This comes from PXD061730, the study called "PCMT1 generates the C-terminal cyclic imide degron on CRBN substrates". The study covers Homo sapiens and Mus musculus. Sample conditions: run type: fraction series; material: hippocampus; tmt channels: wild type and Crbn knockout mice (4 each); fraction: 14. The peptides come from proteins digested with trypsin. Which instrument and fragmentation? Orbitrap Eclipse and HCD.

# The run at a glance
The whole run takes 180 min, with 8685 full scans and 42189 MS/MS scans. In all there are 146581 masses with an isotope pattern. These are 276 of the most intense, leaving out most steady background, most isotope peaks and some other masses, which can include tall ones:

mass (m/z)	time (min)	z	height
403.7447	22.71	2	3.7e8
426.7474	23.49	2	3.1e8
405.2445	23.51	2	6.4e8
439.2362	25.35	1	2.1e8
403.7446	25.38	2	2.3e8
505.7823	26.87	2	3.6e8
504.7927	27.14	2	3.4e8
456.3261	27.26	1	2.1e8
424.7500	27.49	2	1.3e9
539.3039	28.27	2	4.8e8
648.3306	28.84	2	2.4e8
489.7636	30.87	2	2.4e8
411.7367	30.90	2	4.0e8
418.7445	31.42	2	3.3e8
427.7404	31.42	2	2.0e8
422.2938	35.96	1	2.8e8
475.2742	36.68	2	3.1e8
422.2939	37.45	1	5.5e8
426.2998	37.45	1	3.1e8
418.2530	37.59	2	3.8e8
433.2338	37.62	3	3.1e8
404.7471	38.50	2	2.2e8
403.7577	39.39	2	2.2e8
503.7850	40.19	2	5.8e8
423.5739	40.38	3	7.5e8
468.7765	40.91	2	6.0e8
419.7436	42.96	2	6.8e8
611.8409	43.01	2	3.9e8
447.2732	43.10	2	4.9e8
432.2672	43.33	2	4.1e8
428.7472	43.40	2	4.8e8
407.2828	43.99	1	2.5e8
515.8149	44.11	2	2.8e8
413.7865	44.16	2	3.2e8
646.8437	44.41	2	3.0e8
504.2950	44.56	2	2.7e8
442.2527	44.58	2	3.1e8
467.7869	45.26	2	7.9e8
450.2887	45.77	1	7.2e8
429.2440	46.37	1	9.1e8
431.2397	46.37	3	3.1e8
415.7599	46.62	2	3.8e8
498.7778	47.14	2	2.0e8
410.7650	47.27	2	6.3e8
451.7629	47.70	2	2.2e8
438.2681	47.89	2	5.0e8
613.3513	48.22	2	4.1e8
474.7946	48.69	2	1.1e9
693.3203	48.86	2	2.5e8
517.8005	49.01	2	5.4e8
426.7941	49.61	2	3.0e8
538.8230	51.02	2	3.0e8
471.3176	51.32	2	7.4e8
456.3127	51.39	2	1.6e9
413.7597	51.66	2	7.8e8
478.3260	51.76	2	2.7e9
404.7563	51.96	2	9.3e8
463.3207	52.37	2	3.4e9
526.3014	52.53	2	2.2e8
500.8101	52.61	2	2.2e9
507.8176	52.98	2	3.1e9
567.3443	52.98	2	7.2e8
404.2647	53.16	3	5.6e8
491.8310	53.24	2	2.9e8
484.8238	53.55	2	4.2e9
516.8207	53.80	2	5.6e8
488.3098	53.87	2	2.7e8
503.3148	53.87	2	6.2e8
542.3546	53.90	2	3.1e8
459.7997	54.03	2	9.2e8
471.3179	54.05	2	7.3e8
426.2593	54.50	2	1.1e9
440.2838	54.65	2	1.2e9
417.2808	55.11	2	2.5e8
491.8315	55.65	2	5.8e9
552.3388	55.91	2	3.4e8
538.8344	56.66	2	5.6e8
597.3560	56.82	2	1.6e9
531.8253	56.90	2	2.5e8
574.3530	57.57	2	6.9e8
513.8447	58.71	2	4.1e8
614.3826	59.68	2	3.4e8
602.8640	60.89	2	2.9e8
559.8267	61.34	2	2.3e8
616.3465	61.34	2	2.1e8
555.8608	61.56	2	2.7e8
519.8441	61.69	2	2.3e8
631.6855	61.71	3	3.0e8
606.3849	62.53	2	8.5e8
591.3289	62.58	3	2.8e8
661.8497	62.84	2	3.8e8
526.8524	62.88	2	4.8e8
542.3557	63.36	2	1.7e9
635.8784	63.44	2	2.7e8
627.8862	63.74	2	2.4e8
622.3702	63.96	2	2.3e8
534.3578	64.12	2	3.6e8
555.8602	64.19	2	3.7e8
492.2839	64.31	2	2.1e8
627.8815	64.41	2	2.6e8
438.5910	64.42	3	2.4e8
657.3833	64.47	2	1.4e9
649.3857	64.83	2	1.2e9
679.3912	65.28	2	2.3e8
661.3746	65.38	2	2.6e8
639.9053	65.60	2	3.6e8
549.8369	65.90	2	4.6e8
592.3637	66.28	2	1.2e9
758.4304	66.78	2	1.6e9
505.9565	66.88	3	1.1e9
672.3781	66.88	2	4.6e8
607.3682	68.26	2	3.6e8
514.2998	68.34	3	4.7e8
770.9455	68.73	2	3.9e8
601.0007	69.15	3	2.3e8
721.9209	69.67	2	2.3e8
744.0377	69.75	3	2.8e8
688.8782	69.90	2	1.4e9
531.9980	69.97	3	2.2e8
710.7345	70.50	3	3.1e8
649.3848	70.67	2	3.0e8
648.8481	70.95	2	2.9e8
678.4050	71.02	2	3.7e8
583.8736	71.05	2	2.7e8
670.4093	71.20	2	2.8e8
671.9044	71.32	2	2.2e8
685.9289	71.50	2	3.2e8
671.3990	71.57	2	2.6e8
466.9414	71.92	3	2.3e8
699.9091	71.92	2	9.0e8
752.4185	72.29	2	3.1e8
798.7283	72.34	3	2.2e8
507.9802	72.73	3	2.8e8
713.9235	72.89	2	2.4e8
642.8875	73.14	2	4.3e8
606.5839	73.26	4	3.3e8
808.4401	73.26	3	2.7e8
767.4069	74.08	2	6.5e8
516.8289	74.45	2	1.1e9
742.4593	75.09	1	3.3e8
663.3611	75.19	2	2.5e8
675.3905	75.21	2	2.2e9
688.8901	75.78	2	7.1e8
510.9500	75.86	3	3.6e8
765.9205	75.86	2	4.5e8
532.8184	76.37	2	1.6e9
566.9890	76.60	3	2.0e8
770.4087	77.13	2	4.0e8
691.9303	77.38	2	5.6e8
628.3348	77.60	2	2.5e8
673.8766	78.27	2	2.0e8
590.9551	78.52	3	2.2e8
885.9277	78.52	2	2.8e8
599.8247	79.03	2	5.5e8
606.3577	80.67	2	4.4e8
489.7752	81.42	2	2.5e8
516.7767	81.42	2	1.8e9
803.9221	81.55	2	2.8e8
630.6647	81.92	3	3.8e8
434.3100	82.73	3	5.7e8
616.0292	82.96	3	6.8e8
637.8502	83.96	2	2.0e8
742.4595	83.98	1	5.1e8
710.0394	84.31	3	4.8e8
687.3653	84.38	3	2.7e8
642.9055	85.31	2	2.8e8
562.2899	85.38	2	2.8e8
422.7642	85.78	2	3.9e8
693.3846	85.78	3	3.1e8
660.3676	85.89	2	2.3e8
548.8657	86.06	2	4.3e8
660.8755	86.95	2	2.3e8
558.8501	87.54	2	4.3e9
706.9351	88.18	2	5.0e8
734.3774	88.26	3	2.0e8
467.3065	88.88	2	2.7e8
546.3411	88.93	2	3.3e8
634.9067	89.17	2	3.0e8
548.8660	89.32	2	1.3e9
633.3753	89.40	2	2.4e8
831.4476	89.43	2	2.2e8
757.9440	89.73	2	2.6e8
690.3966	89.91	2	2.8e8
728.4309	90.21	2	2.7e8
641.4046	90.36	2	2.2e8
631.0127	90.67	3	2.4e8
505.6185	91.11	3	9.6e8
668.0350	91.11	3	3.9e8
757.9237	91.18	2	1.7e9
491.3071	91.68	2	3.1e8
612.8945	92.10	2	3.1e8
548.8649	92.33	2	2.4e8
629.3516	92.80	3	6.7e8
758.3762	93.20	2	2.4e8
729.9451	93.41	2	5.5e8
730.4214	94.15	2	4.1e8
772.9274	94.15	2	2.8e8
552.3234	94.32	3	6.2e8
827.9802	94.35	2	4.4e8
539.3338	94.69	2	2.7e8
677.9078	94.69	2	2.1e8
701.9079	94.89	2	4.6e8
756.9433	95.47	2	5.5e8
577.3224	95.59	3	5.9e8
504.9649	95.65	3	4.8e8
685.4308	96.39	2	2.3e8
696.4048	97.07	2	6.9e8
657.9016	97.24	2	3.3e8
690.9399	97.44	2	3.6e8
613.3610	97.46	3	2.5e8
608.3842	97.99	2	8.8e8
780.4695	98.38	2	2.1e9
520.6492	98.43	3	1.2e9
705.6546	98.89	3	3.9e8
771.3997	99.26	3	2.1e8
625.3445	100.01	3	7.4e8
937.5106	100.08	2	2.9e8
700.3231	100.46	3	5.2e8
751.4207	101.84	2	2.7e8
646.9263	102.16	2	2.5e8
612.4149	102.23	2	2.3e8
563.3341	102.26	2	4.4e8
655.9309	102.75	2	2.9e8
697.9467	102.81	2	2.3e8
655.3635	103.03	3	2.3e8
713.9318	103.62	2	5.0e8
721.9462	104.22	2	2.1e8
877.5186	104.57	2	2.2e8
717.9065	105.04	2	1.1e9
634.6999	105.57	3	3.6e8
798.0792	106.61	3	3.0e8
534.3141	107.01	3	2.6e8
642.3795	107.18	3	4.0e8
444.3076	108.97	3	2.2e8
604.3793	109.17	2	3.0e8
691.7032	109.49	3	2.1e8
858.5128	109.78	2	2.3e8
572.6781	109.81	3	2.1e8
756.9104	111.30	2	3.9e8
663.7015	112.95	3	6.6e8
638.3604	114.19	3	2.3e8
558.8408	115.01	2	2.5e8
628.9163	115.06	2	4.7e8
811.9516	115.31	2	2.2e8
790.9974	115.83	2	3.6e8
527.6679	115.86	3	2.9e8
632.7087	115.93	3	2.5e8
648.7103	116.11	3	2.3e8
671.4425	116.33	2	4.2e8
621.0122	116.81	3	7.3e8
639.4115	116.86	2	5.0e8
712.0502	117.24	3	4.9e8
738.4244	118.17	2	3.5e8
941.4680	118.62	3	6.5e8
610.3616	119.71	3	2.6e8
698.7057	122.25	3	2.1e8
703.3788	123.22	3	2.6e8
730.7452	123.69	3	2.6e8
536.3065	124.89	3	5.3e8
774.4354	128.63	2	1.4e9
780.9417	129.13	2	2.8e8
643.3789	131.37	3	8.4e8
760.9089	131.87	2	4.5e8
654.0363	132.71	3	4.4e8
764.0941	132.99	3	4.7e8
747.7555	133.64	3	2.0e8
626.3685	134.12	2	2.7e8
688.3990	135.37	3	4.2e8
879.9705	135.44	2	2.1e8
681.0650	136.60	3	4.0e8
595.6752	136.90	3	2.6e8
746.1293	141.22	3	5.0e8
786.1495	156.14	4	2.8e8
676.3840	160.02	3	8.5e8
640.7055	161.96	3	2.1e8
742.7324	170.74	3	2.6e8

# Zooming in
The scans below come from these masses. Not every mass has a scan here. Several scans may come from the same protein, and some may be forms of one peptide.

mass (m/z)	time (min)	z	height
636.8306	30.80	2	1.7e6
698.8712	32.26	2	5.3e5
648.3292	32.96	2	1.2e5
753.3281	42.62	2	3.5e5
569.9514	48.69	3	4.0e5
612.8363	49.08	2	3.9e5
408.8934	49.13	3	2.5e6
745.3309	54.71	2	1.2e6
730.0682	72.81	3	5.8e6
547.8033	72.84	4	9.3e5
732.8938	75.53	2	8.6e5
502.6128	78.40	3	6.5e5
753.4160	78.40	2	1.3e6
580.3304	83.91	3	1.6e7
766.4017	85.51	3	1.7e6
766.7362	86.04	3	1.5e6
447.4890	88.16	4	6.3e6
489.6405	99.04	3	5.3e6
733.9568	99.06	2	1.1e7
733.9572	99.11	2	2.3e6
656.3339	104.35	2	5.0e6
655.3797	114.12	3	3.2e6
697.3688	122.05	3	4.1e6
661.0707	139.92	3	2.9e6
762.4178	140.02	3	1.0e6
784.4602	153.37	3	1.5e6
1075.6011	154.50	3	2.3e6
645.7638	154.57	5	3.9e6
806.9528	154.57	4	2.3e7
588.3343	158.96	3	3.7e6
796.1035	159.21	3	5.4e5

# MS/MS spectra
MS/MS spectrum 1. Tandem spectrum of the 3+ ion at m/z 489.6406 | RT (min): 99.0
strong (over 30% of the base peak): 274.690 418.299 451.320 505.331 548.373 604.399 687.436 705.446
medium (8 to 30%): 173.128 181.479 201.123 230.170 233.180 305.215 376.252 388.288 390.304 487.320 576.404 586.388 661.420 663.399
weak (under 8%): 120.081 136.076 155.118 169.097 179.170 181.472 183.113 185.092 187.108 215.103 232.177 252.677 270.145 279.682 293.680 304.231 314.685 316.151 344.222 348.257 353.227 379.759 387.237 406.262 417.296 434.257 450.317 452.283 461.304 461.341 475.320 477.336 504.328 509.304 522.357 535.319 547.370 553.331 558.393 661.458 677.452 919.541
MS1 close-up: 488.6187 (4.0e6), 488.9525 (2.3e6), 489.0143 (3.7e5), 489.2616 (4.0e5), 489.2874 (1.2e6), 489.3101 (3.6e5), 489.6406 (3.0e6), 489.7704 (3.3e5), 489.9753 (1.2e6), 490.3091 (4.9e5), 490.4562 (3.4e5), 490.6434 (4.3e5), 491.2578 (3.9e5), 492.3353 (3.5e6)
Best candidate: [TMTpro]-LSVTVDPK[TMTpro]
Estimated probability: 99%
Source protein: Vigilin (Hdlbp, Q8VDJ3)
Fragment assignments: 169.097 int. SV-H2O | 173.128 int. VT-CO | 183.113 int. VT-H2O | 187.108 int. SV | 201.123 int. VT | 215.103 int. VD | 274.690 y2²⁺ | 305.215 whole tag | 316.151 int. TVD | 390.304 a1 | 418.299 b1 | 451.320 y1 | 477.336 a2 | 487.320 b2-H2O | 505.331 b2 | 548.373 y2 | 576.404 a3 | 586.388 b3-H2O | 604.399 b3 | 663.399 y3 | 677.452 a4 | 687.436 b4-H2O | 705.446 b4 | 919.541 b6

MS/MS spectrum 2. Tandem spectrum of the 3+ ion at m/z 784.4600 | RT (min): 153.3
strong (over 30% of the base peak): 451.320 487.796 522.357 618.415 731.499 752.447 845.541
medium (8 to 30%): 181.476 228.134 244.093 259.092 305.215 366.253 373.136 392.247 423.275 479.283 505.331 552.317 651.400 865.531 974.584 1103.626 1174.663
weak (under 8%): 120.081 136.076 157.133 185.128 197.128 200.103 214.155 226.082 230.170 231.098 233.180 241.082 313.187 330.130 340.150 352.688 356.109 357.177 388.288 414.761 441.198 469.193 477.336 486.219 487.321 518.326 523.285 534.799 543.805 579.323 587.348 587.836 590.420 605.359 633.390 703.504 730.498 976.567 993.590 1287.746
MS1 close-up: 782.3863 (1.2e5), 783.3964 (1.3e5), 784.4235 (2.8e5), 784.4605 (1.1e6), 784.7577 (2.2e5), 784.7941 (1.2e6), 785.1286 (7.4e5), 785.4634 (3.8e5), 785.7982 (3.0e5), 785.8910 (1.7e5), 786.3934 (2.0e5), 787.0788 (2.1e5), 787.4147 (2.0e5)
Best candidate: [TMTpro]-SLLLNEEALAQITEAK[TMTpro]
Estimated probability: 99%
Source protein: HEAT repeat-containing protein 5B (Heatr5b, Q8C547)
Fragment assignments: 157.133 int. AL-CO | 185.128 int. AL | 200.103 int. AQ | 226.082 int. NE-H2O | 228.134 int. LN | 231.098 int. TE | 241.082 int. EE-H2O | 244.093 int. NE | 259.092 int. EE | 305.215 whole tag | 313.187 int. LAQ | 330.130 int. EEA | 357.177 int. LNE | 373.136 int. NEE | 392.247 b1 | 451.320 y1 | 477.336 a2 | 486.219 int. LNEE | 487.321 b2-H2O | 505.331 b2 | 522.357 y2 | 590.420 a3 | 618.415 b3 | 633.390 y3-H2O | 651.400 y3 | 703.504 a4 | 731.499 b4 | 752.447 y4 | 845.541 b5 | 865.531 y5 | 974.584 b6 | 976.567 y6-NH3 | 993.590 y6 | 1103.626 b7 | 1174.663 b8 | 1287.746 b9

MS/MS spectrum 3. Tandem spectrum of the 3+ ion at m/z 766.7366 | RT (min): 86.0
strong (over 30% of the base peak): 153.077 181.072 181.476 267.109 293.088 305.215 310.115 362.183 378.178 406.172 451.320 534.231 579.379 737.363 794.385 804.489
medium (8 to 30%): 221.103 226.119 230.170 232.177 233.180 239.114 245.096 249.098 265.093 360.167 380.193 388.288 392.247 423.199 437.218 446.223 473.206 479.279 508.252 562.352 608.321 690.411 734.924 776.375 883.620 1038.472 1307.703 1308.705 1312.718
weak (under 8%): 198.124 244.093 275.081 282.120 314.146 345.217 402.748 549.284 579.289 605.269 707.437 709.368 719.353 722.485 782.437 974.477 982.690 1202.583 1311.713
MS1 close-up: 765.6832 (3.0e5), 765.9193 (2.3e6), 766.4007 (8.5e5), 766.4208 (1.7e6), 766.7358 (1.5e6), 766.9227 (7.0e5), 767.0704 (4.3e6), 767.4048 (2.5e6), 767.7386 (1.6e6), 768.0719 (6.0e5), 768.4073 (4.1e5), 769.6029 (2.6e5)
Best candidate: [TMTpro]-SSEEGPM[Oxidation]LDQVPQQK[TMTpro] isolated at M+1
Estimated probability: 98%
Source protein: Microtubule-associated protein (Map4, E9PZ43)
Fragment assignments: 305.215 whole tag | 392.247 b1 | 402.748 y4²⁺ | 451.320 y1 | 473.206 int. PM[Oxidation]LD | 479.279 b2 | 562.352 y2-NH3 | 579.379 y2 | 608.321 b3 | 690.411 y3-NH3 | 707.437 y3 | 709.368 a4 | 719.353 b4-H2O | 737.363 b4 | 776.375 b5-H2O | 794.385 b5 | 804.489 y4 | 974.477 b7-CH4SO | 1038.472 b7 | 1202.583 b9-CH4SO

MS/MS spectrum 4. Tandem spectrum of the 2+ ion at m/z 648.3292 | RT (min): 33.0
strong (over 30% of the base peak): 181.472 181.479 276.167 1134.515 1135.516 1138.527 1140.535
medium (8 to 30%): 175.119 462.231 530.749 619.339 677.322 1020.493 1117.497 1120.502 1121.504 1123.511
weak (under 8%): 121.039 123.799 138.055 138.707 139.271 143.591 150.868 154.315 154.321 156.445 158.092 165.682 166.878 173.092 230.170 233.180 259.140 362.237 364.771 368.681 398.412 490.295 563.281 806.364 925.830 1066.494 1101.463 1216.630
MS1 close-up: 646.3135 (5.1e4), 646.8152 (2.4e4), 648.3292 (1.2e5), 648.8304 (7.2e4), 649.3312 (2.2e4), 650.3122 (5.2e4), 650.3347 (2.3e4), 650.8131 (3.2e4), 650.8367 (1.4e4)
Best candidate: [TMTpro]-GQENTGETR
Estimated probability: 99%
Source protein: Microtubule-associated protein (Map4, E9PZ43)
Fragment assignments: 158.092 y1-NH3 | 175.119 y1 | 259.140 y2-NH3 | 276.167 y2 | 362.237 b1 | 462.231 y4 | 490.295 b2 | 563.281 y5 | 619.339 b3 | 677.322 y6 | 806.364 y7 | 1020.493 b7

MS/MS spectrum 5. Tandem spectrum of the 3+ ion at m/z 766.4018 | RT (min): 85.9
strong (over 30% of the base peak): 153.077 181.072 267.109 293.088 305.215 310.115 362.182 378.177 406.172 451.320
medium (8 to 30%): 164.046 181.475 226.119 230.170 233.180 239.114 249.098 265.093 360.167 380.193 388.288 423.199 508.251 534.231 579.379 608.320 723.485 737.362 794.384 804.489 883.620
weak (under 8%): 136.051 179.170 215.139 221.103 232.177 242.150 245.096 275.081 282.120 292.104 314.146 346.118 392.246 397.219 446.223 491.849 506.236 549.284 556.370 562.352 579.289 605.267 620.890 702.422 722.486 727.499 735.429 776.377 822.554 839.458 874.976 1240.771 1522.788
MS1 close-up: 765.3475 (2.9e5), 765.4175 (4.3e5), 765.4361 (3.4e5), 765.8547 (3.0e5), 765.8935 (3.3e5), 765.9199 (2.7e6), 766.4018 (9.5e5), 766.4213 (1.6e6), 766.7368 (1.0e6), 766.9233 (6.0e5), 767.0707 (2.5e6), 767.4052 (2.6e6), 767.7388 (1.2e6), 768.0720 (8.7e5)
Best candidate: [TMTpro]-SSEEGPM[Oxidation]LDQVPQQK[TMTpro]
Estimated probability: 90%
Source protein: Microtubule-associated protein (Map4, E9PZ43)
Fragment assignments: 305.215 whole tag | 392.246 b1 | 451.320 y1 | 562.352 y2-NH3 | 579.379 y2 | 608.320 b3 | 737.362 b4 | 776.377 b5-H2O | 794.384 b5 | 804.489 y4

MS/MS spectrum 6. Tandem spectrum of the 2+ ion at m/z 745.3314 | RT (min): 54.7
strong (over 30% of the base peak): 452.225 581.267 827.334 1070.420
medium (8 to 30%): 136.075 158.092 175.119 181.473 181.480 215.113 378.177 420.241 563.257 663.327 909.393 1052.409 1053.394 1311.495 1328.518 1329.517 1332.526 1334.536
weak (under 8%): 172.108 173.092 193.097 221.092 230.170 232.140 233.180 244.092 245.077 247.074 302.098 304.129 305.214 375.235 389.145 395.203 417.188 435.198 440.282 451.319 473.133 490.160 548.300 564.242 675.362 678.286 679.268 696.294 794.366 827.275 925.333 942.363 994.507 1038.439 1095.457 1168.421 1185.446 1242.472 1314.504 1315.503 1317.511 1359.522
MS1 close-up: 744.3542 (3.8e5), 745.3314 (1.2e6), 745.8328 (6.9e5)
Best candidate: [TMTpro]-DQDMDEGYGR
Estimated probability: 99%
Source protein: YLP motif-containing protein 1 (Ylpm1, D3YWX2)
Fragment assignments: 136.075 imm(Y) | 158.092 y1-NH3 | 175.119 y1 | 193.097 int. GY-CO | 215.113 y2-NH3 | 221.092 int. GY | 232.140 y2 | 244.092 int. QD | 245.077 int. DE | 247.074 int. DM | 302.098 int. DEG | 305.214 whole tag | 378.177 y3-NH3 | 395.203 y3 | 420.241 b1 | 435.198 y4-NH3 | 452.225 y4 | 490.160 int. QDMD | 548.300 b2 | 563.257 y5-H2O | 564.242 y5-NH3 | 581.267 y5 | 663.327 b3 | 678.286 y6-H2O | 679.268 y6-NH3 | 696.294 y6 | 794.366 b4 | 827.334 y7 | 909.393 b5 | 925.333 y8-NH3 | 942.363 y8 | 1038.439 b6 | 1052.409 y9-H2O | 1053.394 y9-NH3 | 1070.420 y9 | 1095.457 b7

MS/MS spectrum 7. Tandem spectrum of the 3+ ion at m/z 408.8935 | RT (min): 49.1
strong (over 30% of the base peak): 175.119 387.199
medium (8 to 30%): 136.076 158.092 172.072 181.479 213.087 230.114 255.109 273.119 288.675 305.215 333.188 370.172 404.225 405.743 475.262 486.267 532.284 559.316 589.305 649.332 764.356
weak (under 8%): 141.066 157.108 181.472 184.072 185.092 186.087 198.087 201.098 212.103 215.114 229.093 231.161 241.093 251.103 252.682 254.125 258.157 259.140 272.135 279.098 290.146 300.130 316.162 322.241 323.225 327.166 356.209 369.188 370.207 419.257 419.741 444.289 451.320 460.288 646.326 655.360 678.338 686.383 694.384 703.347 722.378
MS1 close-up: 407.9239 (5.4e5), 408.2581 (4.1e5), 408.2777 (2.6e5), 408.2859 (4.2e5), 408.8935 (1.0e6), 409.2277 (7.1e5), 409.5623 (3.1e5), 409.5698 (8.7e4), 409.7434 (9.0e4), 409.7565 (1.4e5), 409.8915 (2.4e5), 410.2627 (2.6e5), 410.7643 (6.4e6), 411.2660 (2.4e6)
Best candidate: [TMTpro]-RDYVPDR
Estimated probability: 99%
Source protein: YLP motif-containing protein 1 (Ylpm1, D3YWX2)
Fragment assignments: 136.076 imm(Y) | 157.108 y1-H2O | 158.092 y1-NH3 | 175.119 y1 | 185.092 int. PD-CO | 213.087 int. PD | 231.161 b1²⁺ | 251.103 int. DY-CO | 272.135 y2-H2O | 273.119 y2-NH3 | 279.098 int. DY | 288.675 b2²⁺ | 290.146 y2 | 305.215 whole tag | 316.162 y5-H2O²⁺ | 369.188 y3-H2O | 370.172 y3-NH3 | 370.207 b3²⁺ | 387.199 y3 | 419.741 b4²⁺ | 486.267 y4 | 559.316 b2-NH3 | 649.332 y5 | 722.378 b3-NH3 | 764.356 y6

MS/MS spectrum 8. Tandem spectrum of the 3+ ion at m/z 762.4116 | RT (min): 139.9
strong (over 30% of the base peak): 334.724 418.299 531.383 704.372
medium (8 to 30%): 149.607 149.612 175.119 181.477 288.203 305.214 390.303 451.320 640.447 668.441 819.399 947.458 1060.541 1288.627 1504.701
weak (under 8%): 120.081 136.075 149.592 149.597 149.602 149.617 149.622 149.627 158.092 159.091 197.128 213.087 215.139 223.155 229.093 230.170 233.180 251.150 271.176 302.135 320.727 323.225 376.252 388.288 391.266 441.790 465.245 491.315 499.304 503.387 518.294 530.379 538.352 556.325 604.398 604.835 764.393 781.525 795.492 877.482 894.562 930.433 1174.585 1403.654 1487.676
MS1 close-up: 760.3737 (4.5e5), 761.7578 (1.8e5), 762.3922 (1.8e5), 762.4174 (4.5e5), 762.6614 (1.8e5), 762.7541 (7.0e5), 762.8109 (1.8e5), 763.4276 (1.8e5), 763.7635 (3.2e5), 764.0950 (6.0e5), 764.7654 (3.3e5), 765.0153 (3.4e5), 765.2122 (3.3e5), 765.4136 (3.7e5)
Best candidate: [TMTpro]-LLHITDNNLQDWTEIR
Estimated probability: 99%
Source protein: Tubulin-specific chaperone cofactor E-like protein (Tbcel, Q8C5W3)
Fragment assignments: 158.092 y1-NH3 | 159.091 imm(W) | 175.119 y1 | 197.128 int. IT-H2O | 215.139 int. IT | 223.155 int. LH-CO | 229.093 int. NN | 251.150 int. LH | 271.176 y2-NH3 | 288.203 y2 | 305.214 whole tag | 334.724 b3²⁺ | 390.303 a1 | 391.266 b4²⁺ | 418.299 b1 | 441.790 b5²⁺ | 499.304 b6²⁺ | 503.387 a2 | 518.294 y4 | 531.383 b2 | 556.325 b7²⁺ | 604.835 b8-NH3²⁺ | 640.447 a3 | 668.441 b3 | 704.372 y5 | 781.525 b4 | 819.399 y6 | 930.433 y7-NH3 | 947.458 y7 | 1060.541 y8 | 1174.585 y9 | 1288.627 y10 | 1403.654 y11 | 1487.676 y12-NH3 | 1504.701 y12

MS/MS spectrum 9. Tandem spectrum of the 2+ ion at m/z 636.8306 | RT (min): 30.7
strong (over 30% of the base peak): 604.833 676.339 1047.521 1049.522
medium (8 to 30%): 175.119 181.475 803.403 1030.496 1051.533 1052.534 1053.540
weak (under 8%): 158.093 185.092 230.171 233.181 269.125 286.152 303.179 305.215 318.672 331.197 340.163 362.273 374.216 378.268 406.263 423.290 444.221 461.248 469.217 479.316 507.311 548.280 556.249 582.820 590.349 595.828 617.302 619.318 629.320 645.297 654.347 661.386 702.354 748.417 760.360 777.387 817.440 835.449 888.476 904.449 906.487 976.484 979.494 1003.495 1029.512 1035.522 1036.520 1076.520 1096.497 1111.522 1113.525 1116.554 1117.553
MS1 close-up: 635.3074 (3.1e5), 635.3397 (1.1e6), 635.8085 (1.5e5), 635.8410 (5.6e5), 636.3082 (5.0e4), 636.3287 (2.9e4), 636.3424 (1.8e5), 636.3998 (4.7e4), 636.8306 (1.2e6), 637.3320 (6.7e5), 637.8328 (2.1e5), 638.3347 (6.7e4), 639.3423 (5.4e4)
Best candidate: [TMTpro]-TTM[Oxidation]ASSAQR
Estimated probability: 90%
Source protein: Centrin-2 (Cetn2, Q9R1K9)
Fragment assignments: 158.093 y1-NH3 | 175.119 y1 | 286.152 y2-NH3 | 303.179 y2 | 305.215 whole tag | 374.216 y3 | 378.268 a1 | 406.263 b1 | 444.221 y4-NH3 | 461.248 y4 | 479.316 a2 | 507.311 b2 | 548.280 y5 | 590.349 b3-CH4SO | 604.833 precursor-CH4SO²⁺ | 619.318 y6 | 654.347 b3 | 661.386 b4-CH4SO | 702.354 y7-CH4SO | 748.417 b5-CH4SO | 803.403 y8-CH4SO | 835.449 b6-CH4SO | 906.487 b7-CH4SO

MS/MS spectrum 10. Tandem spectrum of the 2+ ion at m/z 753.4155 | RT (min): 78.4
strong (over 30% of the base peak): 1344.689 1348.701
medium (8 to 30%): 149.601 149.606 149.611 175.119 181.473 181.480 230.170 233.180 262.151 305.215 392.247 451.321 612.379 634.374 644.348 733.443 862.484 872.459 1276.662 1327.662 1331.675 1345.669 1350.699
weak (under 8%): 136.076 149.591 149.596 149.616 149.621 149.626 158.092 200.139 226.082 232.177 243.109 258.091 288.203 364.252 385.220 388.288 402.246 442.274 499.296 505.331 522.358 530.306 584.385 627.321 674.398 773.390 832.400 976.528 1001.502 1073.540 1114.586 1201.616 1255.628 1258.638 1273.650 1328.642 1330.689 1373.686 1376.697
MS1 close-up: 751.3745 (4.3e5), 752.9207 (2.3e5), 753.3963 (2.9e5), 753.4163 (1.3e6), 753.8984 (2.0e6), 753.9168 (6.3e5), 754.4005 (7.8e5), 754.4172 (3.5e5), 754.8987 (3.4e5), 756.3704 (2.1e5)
Best candidate: [TMTpro]-SLEVENQNLR
Estimated probability: 99%
Source protein: Elongation factor 1-delta (Eef1d, A0A0R4J1E2)
Fragment assignments: 158.092 y1-NH3 | 175.119 y1 | 288.203 y2 | 305.215 whole tag | 364.252 a1 | 385.220 y3-NH3 | 392.247 b1 | 402.246 y3 | 505.331 b2 | 530.306 y4 | 627.321 y5-NH3 | 634.374 b3 | 644.348 y5 | 733.443 b4 | 773.390 y6 | 862.484 b5 | 872.459 y7 | 976.528 b6 | 1001.502 y8 | 1114.586 y9

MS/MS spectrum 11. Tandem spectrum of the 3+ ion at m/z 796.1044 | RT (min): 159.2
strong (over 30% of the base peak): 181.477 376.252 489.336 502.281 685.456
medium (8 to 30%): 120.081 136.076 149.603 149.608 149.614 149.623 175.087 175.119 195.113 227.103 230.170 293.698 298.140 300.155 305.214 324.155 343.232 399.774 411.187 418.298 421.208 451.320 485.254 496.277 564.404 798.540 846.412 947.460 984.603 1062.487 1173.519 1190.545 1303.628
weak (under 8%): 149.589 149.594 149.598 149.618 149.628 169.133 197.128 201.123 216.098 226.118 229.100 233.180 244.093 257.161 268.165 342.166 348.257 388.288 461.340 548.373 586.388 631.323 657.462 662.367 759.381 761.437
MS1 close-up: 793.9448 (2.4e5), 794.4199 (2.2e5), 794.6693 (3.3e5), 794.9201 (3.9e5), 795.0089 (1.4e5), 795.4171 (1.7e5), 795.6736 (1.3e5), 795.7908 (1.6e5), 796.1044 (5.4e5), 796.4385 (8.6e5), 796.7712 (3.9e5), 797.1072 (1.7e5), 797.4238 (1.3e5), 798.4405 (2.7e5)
Best candidate: [TMTpro]-AIPVLADVLQDTSQEPMVR
Estimated probability: 99%
Source protein: Deoxyhypusine hydroxylase (Dohh, Q99LN9)
Fragment assignments: 169.133 int. PV-CO | 175.119 y1 | 197.128 int. PV | 216.098 int. SQ | 227.103 int. EP | 229.100 int. PM | 244.093 int. QD | 257.161 y2-NH3 | 300.155 int. LAD | 305.214 whole tag | 348.257 a1 | 376.252 b1 | 461.340 a2 | 485.254 y4-NH3 | 489.336 b2 | 496.277 int. PVLAD | 502.281 y4 | 586.388 b3 | 631.323 y5 | 657.462 a4 | 685.456 b4 | 759.381 y6 | 798.540 b5 | 846.412 y7 | 947.460 y8 | 984.603 b7 | 1062.487 y9 | 1173.519 y10-NH3 | 1190.545 y10 | 1303.628 y11

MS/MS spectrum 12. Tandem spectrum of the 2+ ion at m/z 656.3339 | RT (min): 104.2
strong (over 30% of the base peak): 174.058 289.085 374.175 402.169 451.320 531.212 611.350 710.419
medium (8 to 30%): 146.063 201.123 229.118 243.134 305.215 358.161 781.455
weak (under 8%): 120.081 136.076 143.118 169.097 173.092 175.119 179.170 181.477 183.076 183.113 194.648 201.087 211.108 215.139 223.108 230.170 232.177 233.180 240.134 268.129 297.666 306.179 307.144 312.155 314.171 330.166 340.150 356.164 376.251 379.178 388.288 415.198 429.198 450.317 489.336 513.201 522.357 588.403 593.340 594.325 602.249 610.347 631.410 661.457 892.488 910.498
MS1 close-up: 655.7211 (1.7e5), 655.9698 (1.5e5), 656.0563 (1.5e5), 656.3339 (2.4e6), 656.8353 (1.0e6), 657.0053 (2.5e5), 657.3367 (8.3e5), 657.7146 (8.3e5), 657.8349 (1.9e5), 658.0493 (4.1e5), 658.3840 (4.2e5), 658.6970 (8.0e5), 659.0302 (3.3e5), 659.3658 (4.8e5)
Best candidate: [Acetyl]-MDLEAVC[Carbamidomethyl]K[TMTpro]
Estimated probability: 99%
Source protein: Phosphoacetylglucosamine mutase (Pgm3, Q9CYR6)
Fragment assignments: 146.063 a1 | 173.092 int. EA-CO | 174.058 b1 | 183.076 int. EA-H2O | 201.087 int. EA | 201.123 int. DL-CO | 215.139 int. LE-CO | 229.118 int. DL | 243.134 int. LE | 289.085 b2 | 305.215 whole tag | 314.171 int. LEA | 340.150 int. DLE-H2O | 358.161 int. DLE | 374.175 a3 | 402.169 b3 | 429.198 int. DLEA | 451.320 y1 | 513.201 b4-H2O | 531.212 b4 | 593.340 y2-H2O | 594.325 y2-NH3 | 602.249 b5 | 611.350 y2 | 710.419 y3 | 781.455 y4 | 892.488 y5-H2O | 910.498 y5

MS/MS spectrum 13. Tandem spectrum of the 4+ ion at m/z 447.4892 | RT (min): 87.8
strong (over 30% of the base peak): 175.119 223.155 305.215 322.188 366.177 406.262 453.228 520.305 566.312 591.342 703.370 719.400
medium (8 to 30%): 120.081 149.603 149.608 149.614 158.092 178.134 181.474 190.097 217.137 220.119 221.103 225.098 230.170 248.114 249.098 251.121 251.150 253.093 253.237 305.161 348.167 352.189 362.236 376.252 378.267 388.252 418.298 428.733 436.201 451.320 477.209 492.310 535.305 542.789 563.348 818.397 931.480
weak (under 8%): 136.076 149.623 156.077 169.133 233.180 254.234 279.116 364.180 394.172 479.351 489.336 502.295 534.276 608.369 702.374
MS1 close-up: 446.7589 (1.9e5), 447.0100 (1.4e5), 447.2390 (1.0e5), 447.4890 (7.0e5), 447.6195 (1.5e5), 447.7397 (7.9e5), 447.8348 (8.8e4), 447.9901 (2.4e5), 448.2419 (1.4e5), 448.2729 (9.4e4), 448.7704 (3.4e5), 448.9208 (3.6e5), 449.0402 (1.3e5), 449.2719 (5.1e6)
Best candidate: [TMTpro]-TNAQHLDHIMFR
Estimated probability: 99%
Source protein: Phosphoacetylglucosamine mutase (Pgm3, Q9CYR6)
Fragment assignments: 120.081 imm(F) | 158.092 y1-NH3 | 175.119 y1 | 223.155 int. HL-CO | 225.098 int. DH-CO | 251.121 int. MF-CO | 251.150 int. HL | 253.093 int. DH | 279.116 int. MF | 305.161 y2-NH3 | 305.215 whole tag | 322.188 y2 | 352.189 y5²⁺ | 366.177 int. HLD | 378.267 a1 | 406.262 b1 | 428.733 b5²⁺ | 436.201 y3-NH3 | 453.228 y3 | 492.310 a2 | 502.295 b2-H2O | 520.305 b2 | 534.276 b7-NH3²⁺ | 542.789 b7²⁺ | 563.348 a3 | 566.312 y4 | 591.342 b3 | 702.374 b4-NH3 | 703.370 y5 | 719.400 b4 | 818.397 y6 | 931.480 y7

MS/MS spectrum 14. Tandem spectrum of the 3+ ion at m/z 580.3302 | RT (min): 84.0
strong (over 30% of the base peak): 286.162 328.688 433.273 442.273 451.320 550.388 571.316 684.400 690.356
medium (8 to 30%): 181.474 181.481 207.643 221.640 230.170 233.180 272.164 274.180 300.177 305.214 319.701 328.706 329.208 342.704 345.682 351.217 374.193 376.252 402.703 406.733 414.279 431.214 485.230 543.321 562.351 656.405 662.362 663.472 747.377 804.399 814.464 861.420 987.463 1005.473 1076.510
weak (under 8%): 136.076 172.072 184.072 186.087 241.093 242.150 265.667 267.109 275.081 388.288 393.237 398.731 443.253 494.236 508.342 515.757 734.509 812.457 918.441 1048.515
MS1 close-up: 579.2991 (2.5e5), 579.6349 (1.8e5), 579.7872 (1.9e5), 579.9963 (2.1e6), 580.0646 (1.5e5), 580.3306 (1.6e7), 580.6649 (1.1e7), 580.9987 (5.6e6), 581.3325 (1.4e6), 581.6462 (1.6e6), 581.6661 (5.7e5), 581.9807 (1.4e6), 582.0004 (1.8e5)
Best candidate: [TMTpro]-AGPC[Carbamidomethyl]GGGGSALVK[TMTpro]
Estimated probability: 99%
Source protein: Calcium/calmodulin-dependent protein kinase kinase 2 (Camkk2, Q8C078)
Fragment assignments: 172.072 int. GGG | 275.081 int. C[Carbamidomethyl]GG | 305.214 whole tag | 376.252 b1 | 433.273 b2 | 451.320 y1 | 550.388 y2 | 662.362 a4 | 663.472 y3 | 690.356 b4 | 734.509 y4 | 747.377 b5 | 804.399 b6 | 861.420 b7 | 918.441 b8 | 987.463 b9-H2O | 1005.473 b9 | 1048.515 a10 | 1076.510 b10

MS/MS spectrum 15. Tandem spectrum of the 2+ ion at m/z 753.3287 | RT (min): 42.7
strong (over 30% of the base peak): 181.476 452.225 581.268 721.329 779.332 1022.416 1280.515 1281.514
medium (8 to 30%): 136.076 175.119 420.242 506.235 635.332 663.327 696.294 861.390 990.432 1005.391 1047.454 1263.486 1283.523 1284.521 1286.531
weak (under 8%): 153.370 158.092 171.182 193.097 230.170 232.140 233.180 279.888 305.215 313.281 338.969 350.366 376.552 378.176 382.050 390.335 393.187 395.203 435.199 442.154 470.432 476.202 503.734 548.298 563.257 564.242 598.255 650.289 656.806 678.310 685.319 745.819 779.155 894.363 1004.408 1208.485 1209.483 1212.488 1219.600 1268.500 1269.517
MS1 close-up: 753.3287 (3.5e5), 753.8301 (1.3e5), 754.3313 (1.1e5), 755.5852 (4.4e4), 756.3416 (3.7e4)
Against scan 6, the neutral mass is about 15.99 Da heavier. Shared peaks include scan 6's b2, b3, y1, y2, y3, y4, y5 and y6.
Best candidate: [TMTpro]-DQDM[Oxidation]DEGYGR
Estimated probability: 99%
Source protein: YLP motif-containing protein 1 (Ylpm1, D3YWX2)
Fragment assignments: 136.076 imm(Y) | 158.092 y1-NH3 | 175.119 y1 | 232.140 y2 | 305.215 whole tag | 378.176 y3-NH3 | 395.203 y3 | 420.242 b1 | 435.199 y4-NH3 | 452.225 y4 | 548.298 b2 | 563.257 y5-H2O | 564.242 y5-NH3 | 581.268 y5 | 635.332 a3 | 663.327 b3 | 696.294 y6 | 721.329 precursor-CH4SO²⁺ | 779.332 y7-CH4SO | 861.390 b5-CH4SO | 894.363 y8-CH4SO | 990.432 b6-CH4SO | 1022.416 y9-CH4SO | 1047.454 b7-CH4SO

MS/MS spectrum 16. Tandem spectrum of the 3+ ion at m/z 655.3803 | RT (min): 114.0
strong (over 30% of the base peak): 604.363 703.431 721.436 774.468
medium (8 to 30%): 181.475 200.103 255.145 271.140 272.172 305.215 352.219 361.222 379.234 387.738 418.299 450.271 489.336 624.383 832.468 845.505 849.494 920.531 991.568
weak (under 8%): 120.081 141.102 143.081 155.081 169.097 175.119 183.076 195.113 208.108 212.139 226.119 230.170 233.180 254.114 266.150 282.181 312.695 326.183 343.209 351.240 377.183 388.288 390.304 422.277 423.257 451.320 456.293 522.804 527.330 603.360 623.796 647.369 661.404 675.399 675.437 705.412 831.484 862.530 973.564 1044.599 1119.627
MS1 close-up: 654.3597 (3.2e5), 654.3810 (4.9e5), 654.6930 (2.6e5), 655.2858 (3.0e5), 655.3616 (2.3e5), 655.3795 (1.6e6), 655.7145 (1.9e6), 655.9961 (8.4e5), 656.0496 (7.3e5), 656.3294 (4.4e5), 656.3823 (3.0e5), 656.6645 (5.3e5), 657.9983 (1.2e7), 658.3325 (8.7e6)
Best candidate: [TMTpro]-LADVAAQAAQPPALAPR
Estimated probability: 99%
Source protein: Elongation factor 1-delta (Eef1d, A0A0R4J1E2)
Fragment assignments: 141.102 int. PA-CO | 143.081 int. AA | 169.097 int. PA | 175.119 y1 | 195.113 int. PP | 200.103 int. AQ | 226.119 int. QP | 255.145 y2-NH3 | 266.150 int. PPA | 271.140 int. AAQ | 272.172 y2 | 282.181 int. PAL | 305.215 whole tag | 312.695 y6²⁺ | 326.183 y3-NH3 | 343.209 y3 | 361.222 y7²⁺ | 379.234 int. PPAL | 390.304 a1 | 418.299 b1 | 450.271 int. PPALA | 456.293 y4 | 489.336 b2 | 527.330 y5 | 604.363 b3 | 624.383 y6 | 675.437 a4 | 703.431 b4 | 721.436 y7 | 774.468 b5 | 832.468 y8-NH3 | 845.505 b6 | 849.494 y8 | 920.531 y9 | 973.564 b7 | 991.568 y10 | 1044.599 b8 | 1119.627 y11

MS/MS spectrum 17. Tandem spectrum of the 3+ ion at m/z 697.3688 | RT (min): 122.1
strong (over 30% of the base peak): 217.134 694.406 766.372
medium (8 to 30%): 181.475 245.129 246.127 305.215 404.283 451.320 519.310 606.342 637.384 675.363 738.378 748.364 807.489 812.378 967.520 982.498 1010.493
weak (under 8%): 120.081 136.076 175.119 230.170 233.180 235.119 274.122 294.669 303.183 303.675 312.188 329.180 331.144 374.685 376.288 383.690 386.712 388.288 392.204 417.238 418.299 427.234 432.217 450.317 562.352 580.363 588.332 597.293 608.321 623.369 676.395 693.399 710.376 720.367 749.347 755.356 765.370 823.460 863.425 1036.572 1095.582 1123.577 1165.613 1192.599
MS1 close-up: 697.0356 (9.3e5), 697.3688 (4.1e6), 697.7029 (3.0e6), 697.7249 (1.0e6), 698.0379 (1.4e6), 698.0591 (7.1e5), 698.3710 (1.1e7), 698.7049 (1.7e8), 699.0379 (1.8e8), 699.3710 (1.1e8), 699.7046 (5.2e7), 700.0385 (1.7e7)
Best candidate: [TMTpro]-VDSC[Carbamidomethyl]PFIC[Carbamidomethyl]LGGEK[TMTpro]
Estimated probability: 99%
Source protein: Microtubule-associated protein (Map4, E9PZ43)
Fragment assignments: 120.081 imm(F) | 217.134 int. PF-CO | 245.129 int. PF | 246.127 int. IC[Carbamidomethyl]-CO | 274.122 int. IC[Carbamidomethyl] | 305.215 whole tag | 331.144 int. C[Carbamidomethyl]LG | 376.288 a1 | 404.283 b1 | 451.320 y1 | 519.310 b2 | 562.352 y2-H2O | 580.363 y2 | 588.332 b3-H2O | 606.342 b3 | 637.384 y3 | 676.395 y4-H2O | 694.406 y4 | 738.378 a4 | 748.364 b4-H2O | 766.372 b4 | 807.489 y5 | 863.425 b5 | 967.520 y6 | 982.498 a6 | 1010.493 b6 | 1095.582 a7 | 1123.577 b7
Probably mixed in: [TMTpro]-SSEM[Oxidation]GIENVILGMPHR (3+, m/z 697.36): 175.119 y1 | 597.293 y5 | 608.321 b3 | 710.376 y6 | 755.356 b4 | 812.378 b5 | 823.460 y7 | 1036.572 y9 | 1165.613 y10

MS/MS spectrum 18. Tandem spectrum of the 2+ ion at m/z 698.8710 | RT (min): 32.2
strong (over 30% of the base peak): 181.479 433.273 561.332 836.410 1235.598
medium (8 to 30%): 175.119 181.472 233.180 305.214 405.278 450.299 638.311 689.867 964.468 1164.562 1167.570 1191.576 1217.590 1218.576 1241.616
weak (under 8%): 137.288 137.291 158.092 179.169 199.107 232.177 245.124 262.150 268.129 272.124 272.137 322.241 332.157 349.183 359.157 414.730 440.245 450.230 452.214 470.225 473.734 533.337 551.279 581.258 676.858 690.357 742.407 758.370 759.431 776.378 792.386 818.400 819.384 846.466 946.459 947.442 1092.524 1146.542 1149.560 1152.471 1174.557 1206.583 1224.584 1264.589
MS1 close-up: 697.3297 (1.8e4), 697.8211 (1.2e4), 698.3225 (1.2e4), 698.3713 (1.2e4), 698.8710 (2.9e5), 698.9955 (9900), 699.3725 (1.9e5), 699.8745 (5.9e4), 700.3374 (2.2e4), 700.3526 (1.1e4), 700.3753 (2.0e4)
Best candidate: [TMTpro]-QQPTSTTSSR
Estimated probability: 99%
Source protein: Homeodomain-interacting protein kinase 2 (Hipk2, Q9QZR5)
Fragment assignments: 158.092 y1-NH3 | 175.119 y1 | 199.107 int. PT | 245.124 y2-NH3 | 262.150 y2 | 305.214 whole tag | 332.157 y3-NH3 | 349.183 y3 | 405.278 a1 | 433.273 b1 | 450.230 y4 | 473.734 y9-H2O²⁺ | 533.337 a2 | 551.279 y5 | 561.332 b2 | 638.311 y6 | 689.867 precursor-H2O²⁺ | 690.357 precursor-NH3²⁺ | 742.407 b4-NH3 | 759.431 b4 | 818.400 y8-H2O | 819.384 y8-NH3 | 836.410 y8 | 846.466 b5 | 946.459 y9-H2O | 947.442 y9-NH3 | 964.468 y9

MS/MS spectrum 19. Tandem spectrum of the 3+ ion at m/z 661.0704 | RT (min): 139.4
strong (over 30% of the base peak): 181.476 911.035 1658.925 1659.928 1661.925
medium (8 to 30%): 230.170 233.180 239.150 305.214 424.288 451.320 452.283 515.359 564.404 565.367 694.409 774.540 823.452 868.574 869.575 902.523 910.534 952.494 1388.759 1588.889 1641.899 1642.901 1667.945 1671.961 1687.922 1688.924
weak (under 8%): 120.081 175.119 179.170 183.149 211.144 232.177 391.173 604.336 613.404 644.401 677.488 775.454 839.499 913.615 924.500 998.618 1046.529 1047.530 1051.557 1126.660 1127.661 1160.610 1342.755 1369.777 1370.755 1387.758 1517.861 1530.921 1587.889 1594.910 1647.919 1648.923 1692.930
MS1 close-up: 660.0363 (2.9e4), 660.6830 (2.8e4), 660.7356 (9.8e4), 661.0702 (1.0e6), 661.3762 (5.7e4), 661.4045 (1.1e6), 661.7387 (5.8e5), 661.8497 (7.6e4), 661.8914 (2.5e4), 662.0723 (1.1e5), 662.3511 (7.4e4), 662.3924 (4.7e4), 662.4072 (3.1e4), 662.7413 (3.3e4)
Best candidate: [TMTpro]-FLEEEVRPLLK[TMTpro]
Estimated probability: 99%
Source protein: Adenylosuccinate lyase (Adsl, P54822)
Fragment assignments: 120.081 imm(F) | 305.214 whole tag | 424.288 a1 | 451.320 y1 | 452.283 b1 | 515.359 y6²⁺ | 564.404 y2 | 565.367 b2 | 604.336 b7²⁺ | 644.401 y8²⁺ | 677.488 y3 | 694.409 b3 | 774.540 y4 | 823.452 b4 | 913.615 y5-NH3 | 924.500 a5 | 952.494 b5 | 1051.557 b6

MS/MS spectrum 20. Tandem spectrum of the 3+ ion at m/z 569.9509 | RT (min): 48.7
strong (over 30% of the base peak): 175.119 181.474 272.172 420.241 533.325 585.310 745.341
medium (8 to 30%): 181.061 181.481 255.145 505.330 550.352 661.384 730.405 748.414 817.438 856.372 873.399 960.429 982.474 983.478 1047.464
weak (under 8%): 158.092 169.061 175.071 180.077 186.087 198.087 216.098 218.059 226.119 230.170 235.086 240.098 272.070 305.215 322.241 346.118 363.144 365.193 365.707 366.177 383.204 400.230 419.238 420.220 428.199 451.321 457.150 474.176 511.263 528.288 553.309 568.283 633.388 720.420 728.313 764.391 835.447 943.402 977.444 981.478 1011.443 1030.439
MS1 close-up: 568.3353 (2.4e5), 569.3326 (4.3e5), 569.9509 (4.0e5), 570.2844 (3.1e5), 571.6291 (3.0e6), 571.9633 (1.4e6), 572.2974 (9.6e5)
Best candidate: [TMTpro]-DLQSSQC[Carbamidomethyl]GQQPR
Estimated probability: 99%
Source protein: E3 ubiquitin-protein ligase SH3RF1 (Sh3rf1, Q69ZI1)
Fragment assignments: 158.092 y1-NH3 | 175.071 int. SS | 175.119 y1 | 186.087 int. GQ | 198.087 int. QS-H2O | 216.098 int. QS | 218.059 int. C[Carbamidomethyl]G | 226.119 int. QP | 255.145 y2-NH3 | 272.172 y2 | 305.215 whole tag | 346.118 int. QC[Carbamidomethyl]G | 383.204 y3-NH3 | 400.230 y3 | 420.241 b1 | 474.176 int. QC[Carbamidomethyl]GQ | 505.330 a2 | 511.263 y4-NH3 | 528.288 y4 | 533.325 b2 | 568.283 y5-NH3 | 585.310 y5 | 633.388 a3 | 661.384 b3 | 720.420 a4 | 728.313 y6-NH3 | 730.405 b4-H2O | 745.341 y6 | 748.414 b4 | 817.438 b5-H2O | 835.447 b5 | 856.372 y7-NH3 | 873.399 y7 | 943.402 y8-NH3 | 960.429 y8 | 1030.439 y9-NH3 | 1047.464 y9

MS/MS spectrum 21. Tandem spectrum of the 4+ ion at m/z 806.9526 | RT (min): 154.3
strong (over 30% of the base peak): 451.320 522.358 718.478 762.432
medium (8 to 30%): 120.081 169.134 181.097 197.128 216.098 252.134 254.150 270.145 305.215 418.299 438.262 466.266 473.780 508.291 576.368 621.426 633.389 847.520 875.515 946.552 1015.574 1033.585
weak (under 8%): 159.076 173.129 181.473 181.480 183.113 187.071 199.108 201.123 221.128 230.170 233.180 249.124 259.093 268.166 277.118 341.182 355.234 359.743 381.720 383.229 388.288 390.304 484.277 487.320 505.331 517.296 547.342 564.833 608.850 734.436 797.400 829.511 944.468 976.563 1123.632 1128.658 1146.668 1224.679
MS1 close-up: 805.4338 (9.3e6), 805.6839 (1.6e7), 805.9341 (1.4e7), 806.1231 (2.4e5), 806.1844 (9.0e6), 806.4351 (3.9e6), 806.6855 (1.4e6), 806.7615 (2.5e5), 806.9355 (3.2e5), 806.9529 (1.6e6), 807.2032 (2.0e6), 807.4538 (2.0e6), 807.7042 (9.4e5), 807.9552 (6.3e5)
Best candidate: [TMTpro]-LSAGELASLSASQVPTALTFEEPVAK[TMTpro]
Estimated probability: 99%
Source protein: Microtubule-associated protein (Map4, E9PZ43)
Fragment assignments: 120.081 imm(F) | 159.076 int. SA | 169.134 int. VP-CO | 173.129 int. SL-CO | 181.097 int. PT-H2O | 183.113 int. SL-H2O | 187.071 int. GE | 197.128 int. VP | 199.108 int. PT | 201.123 int. SL | 216.098 int. SQ | 221.128 int. TF-CO | 249.124 int. TF | 252.134 int. PTA-H2O | 259.093 int. EE | 268.166 int. PVA | 270.145 int. PTA | 277.118 int. FE | 305.215 whole tag | 359.743 y4²⁺ | 383.229 int. PTAL | 390.304 a1 | 418.299 b1 | 451.320 y1 | 484.277 int. PTALT | 487.320 b2-H2O | 505.331 b2 | 522.358 y2 | 576.368 b3 | 621.426 y3 | 633.389 b4 | 718.478 y4 | 734.436 a5 | 762.432 b5 | 829.511 y5-H2O | 847.520 y5 | 875.515 b6 | 946.552 b7 | 976.563 y6 | 1015.574 b8-H2O | 1033.585 b8 | 1123.632 y7 | 1128.658 b9-H2O | 1146.668 b9 | 1224.679 y8

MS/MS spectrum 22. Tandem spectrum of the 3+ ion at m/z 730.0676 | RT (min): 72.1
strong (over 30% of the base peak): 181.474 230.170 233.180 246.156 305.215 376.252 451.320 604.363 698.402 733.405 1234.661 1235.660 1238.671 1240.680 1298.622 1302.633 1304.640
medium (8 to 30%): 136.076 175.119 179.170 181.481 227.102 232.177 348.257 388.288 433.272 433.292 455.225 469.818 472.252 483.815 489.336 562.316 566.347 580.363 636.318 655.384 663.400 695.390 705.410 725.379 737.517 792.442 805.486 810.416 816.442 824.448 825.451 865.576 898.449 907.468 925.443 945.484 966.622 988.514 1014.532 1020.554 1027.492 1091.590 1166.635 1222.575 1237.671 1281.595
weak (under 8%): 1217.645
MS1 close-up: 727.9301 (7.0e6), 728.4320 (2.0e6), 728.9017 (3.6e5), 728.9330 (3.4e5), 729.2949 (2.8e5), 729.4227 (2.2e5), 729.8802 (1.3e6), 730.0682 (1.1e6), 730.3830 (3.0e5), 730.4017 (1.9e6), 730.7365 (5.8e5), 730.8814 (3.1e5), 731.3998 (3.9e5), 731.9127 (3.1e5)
Best candidate: [TMTpro]-K[TMTpro]GATPAEDDEDK[TMTpro]
Estimated probability: 90%
Source protein: Elongation factor 1-delta (Eef1d, A0A0R4J1E2)
Fragment assignments: 305.215 whole tag | 433.292 b3²⁺ | 451.320 y1 | 483.815 b4²⁺ | 566.347 y2 | 695.390 y3 | 737.517 b1 | 810.416 y4 | 865.576 b3 | 925.443 y5 | 966.622 b4 | 1222.575 y8

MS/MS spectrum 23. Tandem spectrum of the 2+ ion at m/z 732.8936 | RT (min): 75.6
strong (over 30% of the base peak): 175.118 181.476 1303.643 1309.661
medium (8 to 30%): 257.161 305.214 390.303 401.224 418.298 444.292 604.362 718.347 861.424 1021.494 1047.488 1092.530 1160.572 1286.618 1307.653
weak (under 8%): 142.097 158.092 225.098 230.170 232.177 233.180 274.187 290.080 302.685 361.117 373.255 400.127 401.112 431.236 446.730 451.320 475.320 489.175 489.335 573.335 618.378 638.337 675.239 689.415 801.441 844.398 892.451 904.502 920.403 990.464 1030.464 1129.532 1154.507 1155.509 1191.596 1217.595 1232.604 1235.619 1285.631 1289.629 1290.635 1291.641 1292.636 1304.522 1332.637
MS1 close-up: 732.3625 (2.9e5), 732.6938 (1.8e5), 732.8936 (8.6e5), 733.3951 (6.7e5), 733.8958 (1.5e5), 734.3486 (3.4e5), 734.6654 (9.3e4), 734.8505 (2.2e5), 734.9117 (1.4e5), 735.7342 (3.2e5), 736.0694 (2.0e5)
Best candidate: [TMTpro]-LGEQC[Carbamidomethyl]EAVVR
Estimated probability: 99%
Source protein: Integrator complex subunit 7 (Ints7, Q7TQK1)
Fragment assignments: 158.092 y1-NH3 | 175.118 y1 | 257.161 y2-NH3 | 274.187 y2 | 305.214 whole tag | 361.117 int. C[Carbamidomethyl]EA | 373.255 y3 | 390.303 a1 | 418.298 b1 | 444.292 y4 | 475.320 b2 | 489.175 int. QC[Carbamidomethyl]EA | 573.335 y5 | 604.362 b3 | 844.398 y7-NH3 | 861.424 y7 | 892.451 b5 | 990.464 y8 | 1021.494 b6 | 1030.464 y9-NH3 | 1047.488 y9 | 1092.530 b7 | 1191.596 b8

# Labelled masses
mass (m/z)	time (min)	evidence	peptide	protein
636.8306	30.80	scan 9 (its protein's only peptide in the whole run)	[TMTpro]-TTM[Oxidation]ASSAQR	Cetn2 (rests on one peptide)
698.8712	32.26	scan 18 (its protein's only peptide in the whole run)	[TMTpro]-QQPTSTTSSR	Hipk2 (rests on one peptide)
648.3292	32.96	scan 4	[TMTpro]-GQENTGETR	Map4
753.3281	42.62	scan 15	[TMTpro]-DQDM[Oxidation]DEGYGR	Ylpm1
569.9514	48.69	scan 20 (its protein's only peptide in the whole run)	[TMTpro]-DLQSSQC[Carbamidomethyl]GQQPR	Sh3rf1 (rests on one peptide)
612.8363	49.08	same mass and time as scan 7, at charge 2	[TMTpro]-RDYVPDR	Ylpm1
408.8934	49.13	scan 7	[TMTpro]-RDYVPDR	Ylpm1
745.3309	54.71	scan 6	[TMTpro]-DQDMDEGYGR	Ylpm1
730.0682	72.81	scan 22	[TMTpro]-K[TMTpro]GATPAEDDEDK[TMTpro]	Eef1d
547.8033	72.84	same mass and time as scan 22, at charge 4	[TMTpro]-K[TMTpro]GATPAEDDEDK[TMTpro]	Eef1d
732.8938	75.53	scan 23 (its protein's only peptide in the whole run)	[TMTpro]-LGEQC[Carbamidomethyl]EAVVR	Ints7 (rests on one peptide)
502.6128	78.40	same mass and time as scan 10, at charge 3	[TMTpro]-SLEVENQNLR	Eef1d
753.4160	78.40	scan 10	[TMTpro]-SLEVENQNLR	Eef1d
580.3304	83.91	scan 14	[TMTpro]-AGPC[Carbamidomethyl]GGGGSALVK[TMTpro]	Camkk2
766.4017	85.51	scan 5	[TMTpro]-SSEEGPM[Oxidation]LDQVPQQK[TMTpro]	Map4
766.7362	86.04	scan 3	[TMTpro]-SSEEGPM[Oxidation]LDQVPQQK[TMTpro] isolated at M+1	Map4
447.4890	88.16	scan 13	[TMTpro]-TNAQHLDHIMFR	Pgm3
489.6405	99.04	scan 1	[TMTpro]-LSVTVDPK[TMTpro]	Hdlbp
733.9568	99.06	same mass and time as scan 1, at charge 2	[TMTpro]-LSVTVDPK[TMTpro]	Hdlbp
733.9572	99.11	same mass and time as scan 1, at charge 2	[TMTpro]-LSVTVDPK[TMTpro]	Hdlbp
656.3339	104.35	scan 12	[Acetyl]-MDLEAVC[Carbamidomethyl]K[TMTpro]	Pgm3
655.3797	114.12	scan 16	[TMTpro]-LADVAAQAAQPPALAPR	Eef1d
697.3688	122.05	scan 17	[TMTpro]-VDSC[Carbamidomethyl]PFIC[Carbamidomethyl]LGGEK[TMTpro]	Map4
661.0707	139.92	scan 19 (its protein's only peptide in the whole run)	[TMTpro]-FLEEEVRPLLK[TMTpro]	Adsl (rests on one peptide)
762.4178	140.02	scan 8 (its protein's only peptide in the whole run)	[TMTpro]-LLHITDNNLQDWTEIR	Tbcel (rests on one peptide)
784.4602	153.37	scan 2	[TMTpro]-SLLLNEEALAQITEAK[TMTpro]	Heatr5b
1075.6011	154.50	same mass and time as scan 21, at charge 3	[TMTpro]-LSAGELASLSASQVPTALTFEEPVAK[TMTpro]	Map4
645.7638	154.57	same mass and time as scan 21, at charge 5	[TMTpro]-LSAGELASLSASQVPTALTFEEPVAK[TMTpro]	Map4
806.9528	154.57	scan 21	[TMTpro]-LSAGELASLSASQVPTALTFEEPVAK[TMTpro]	Map4
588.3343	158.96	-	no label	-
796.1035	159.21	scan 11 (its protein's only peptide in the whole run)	[TMTpro]-AIPVLADVLQDTSQEPMVR	Dohh (rests on one peptide)

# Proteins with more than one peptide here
- Scans 3, 4, 5, 17 and 21: 4 peptides of Microtubule-associated protein (Map4, E9PZ43). These scans cover residues 276-290, 365-390 and 433-454 of its 933 residues.
- Scans 6, 7 and 15: 2 peptides of YLP motif-containing protein 1 (Ylpm1, D3YWX2). These scans cover residues 1266-1275 and 1382-1388 of its 2139 residues.
- Scans 10, 16 and 22: 3 peptides of Elongation factor 1-delta (Eef1d, A0A0R4J1E2). These scans cover residues 140-156, 465-474 and 523-534 of its 660 residues.
- Scans 12 and 13: 2 peptides of Phosphoacetylglucosamine mutase (Pgm3, Q9CYR6). These scans cover residues 1-8 and 30-41 of its 542 residues.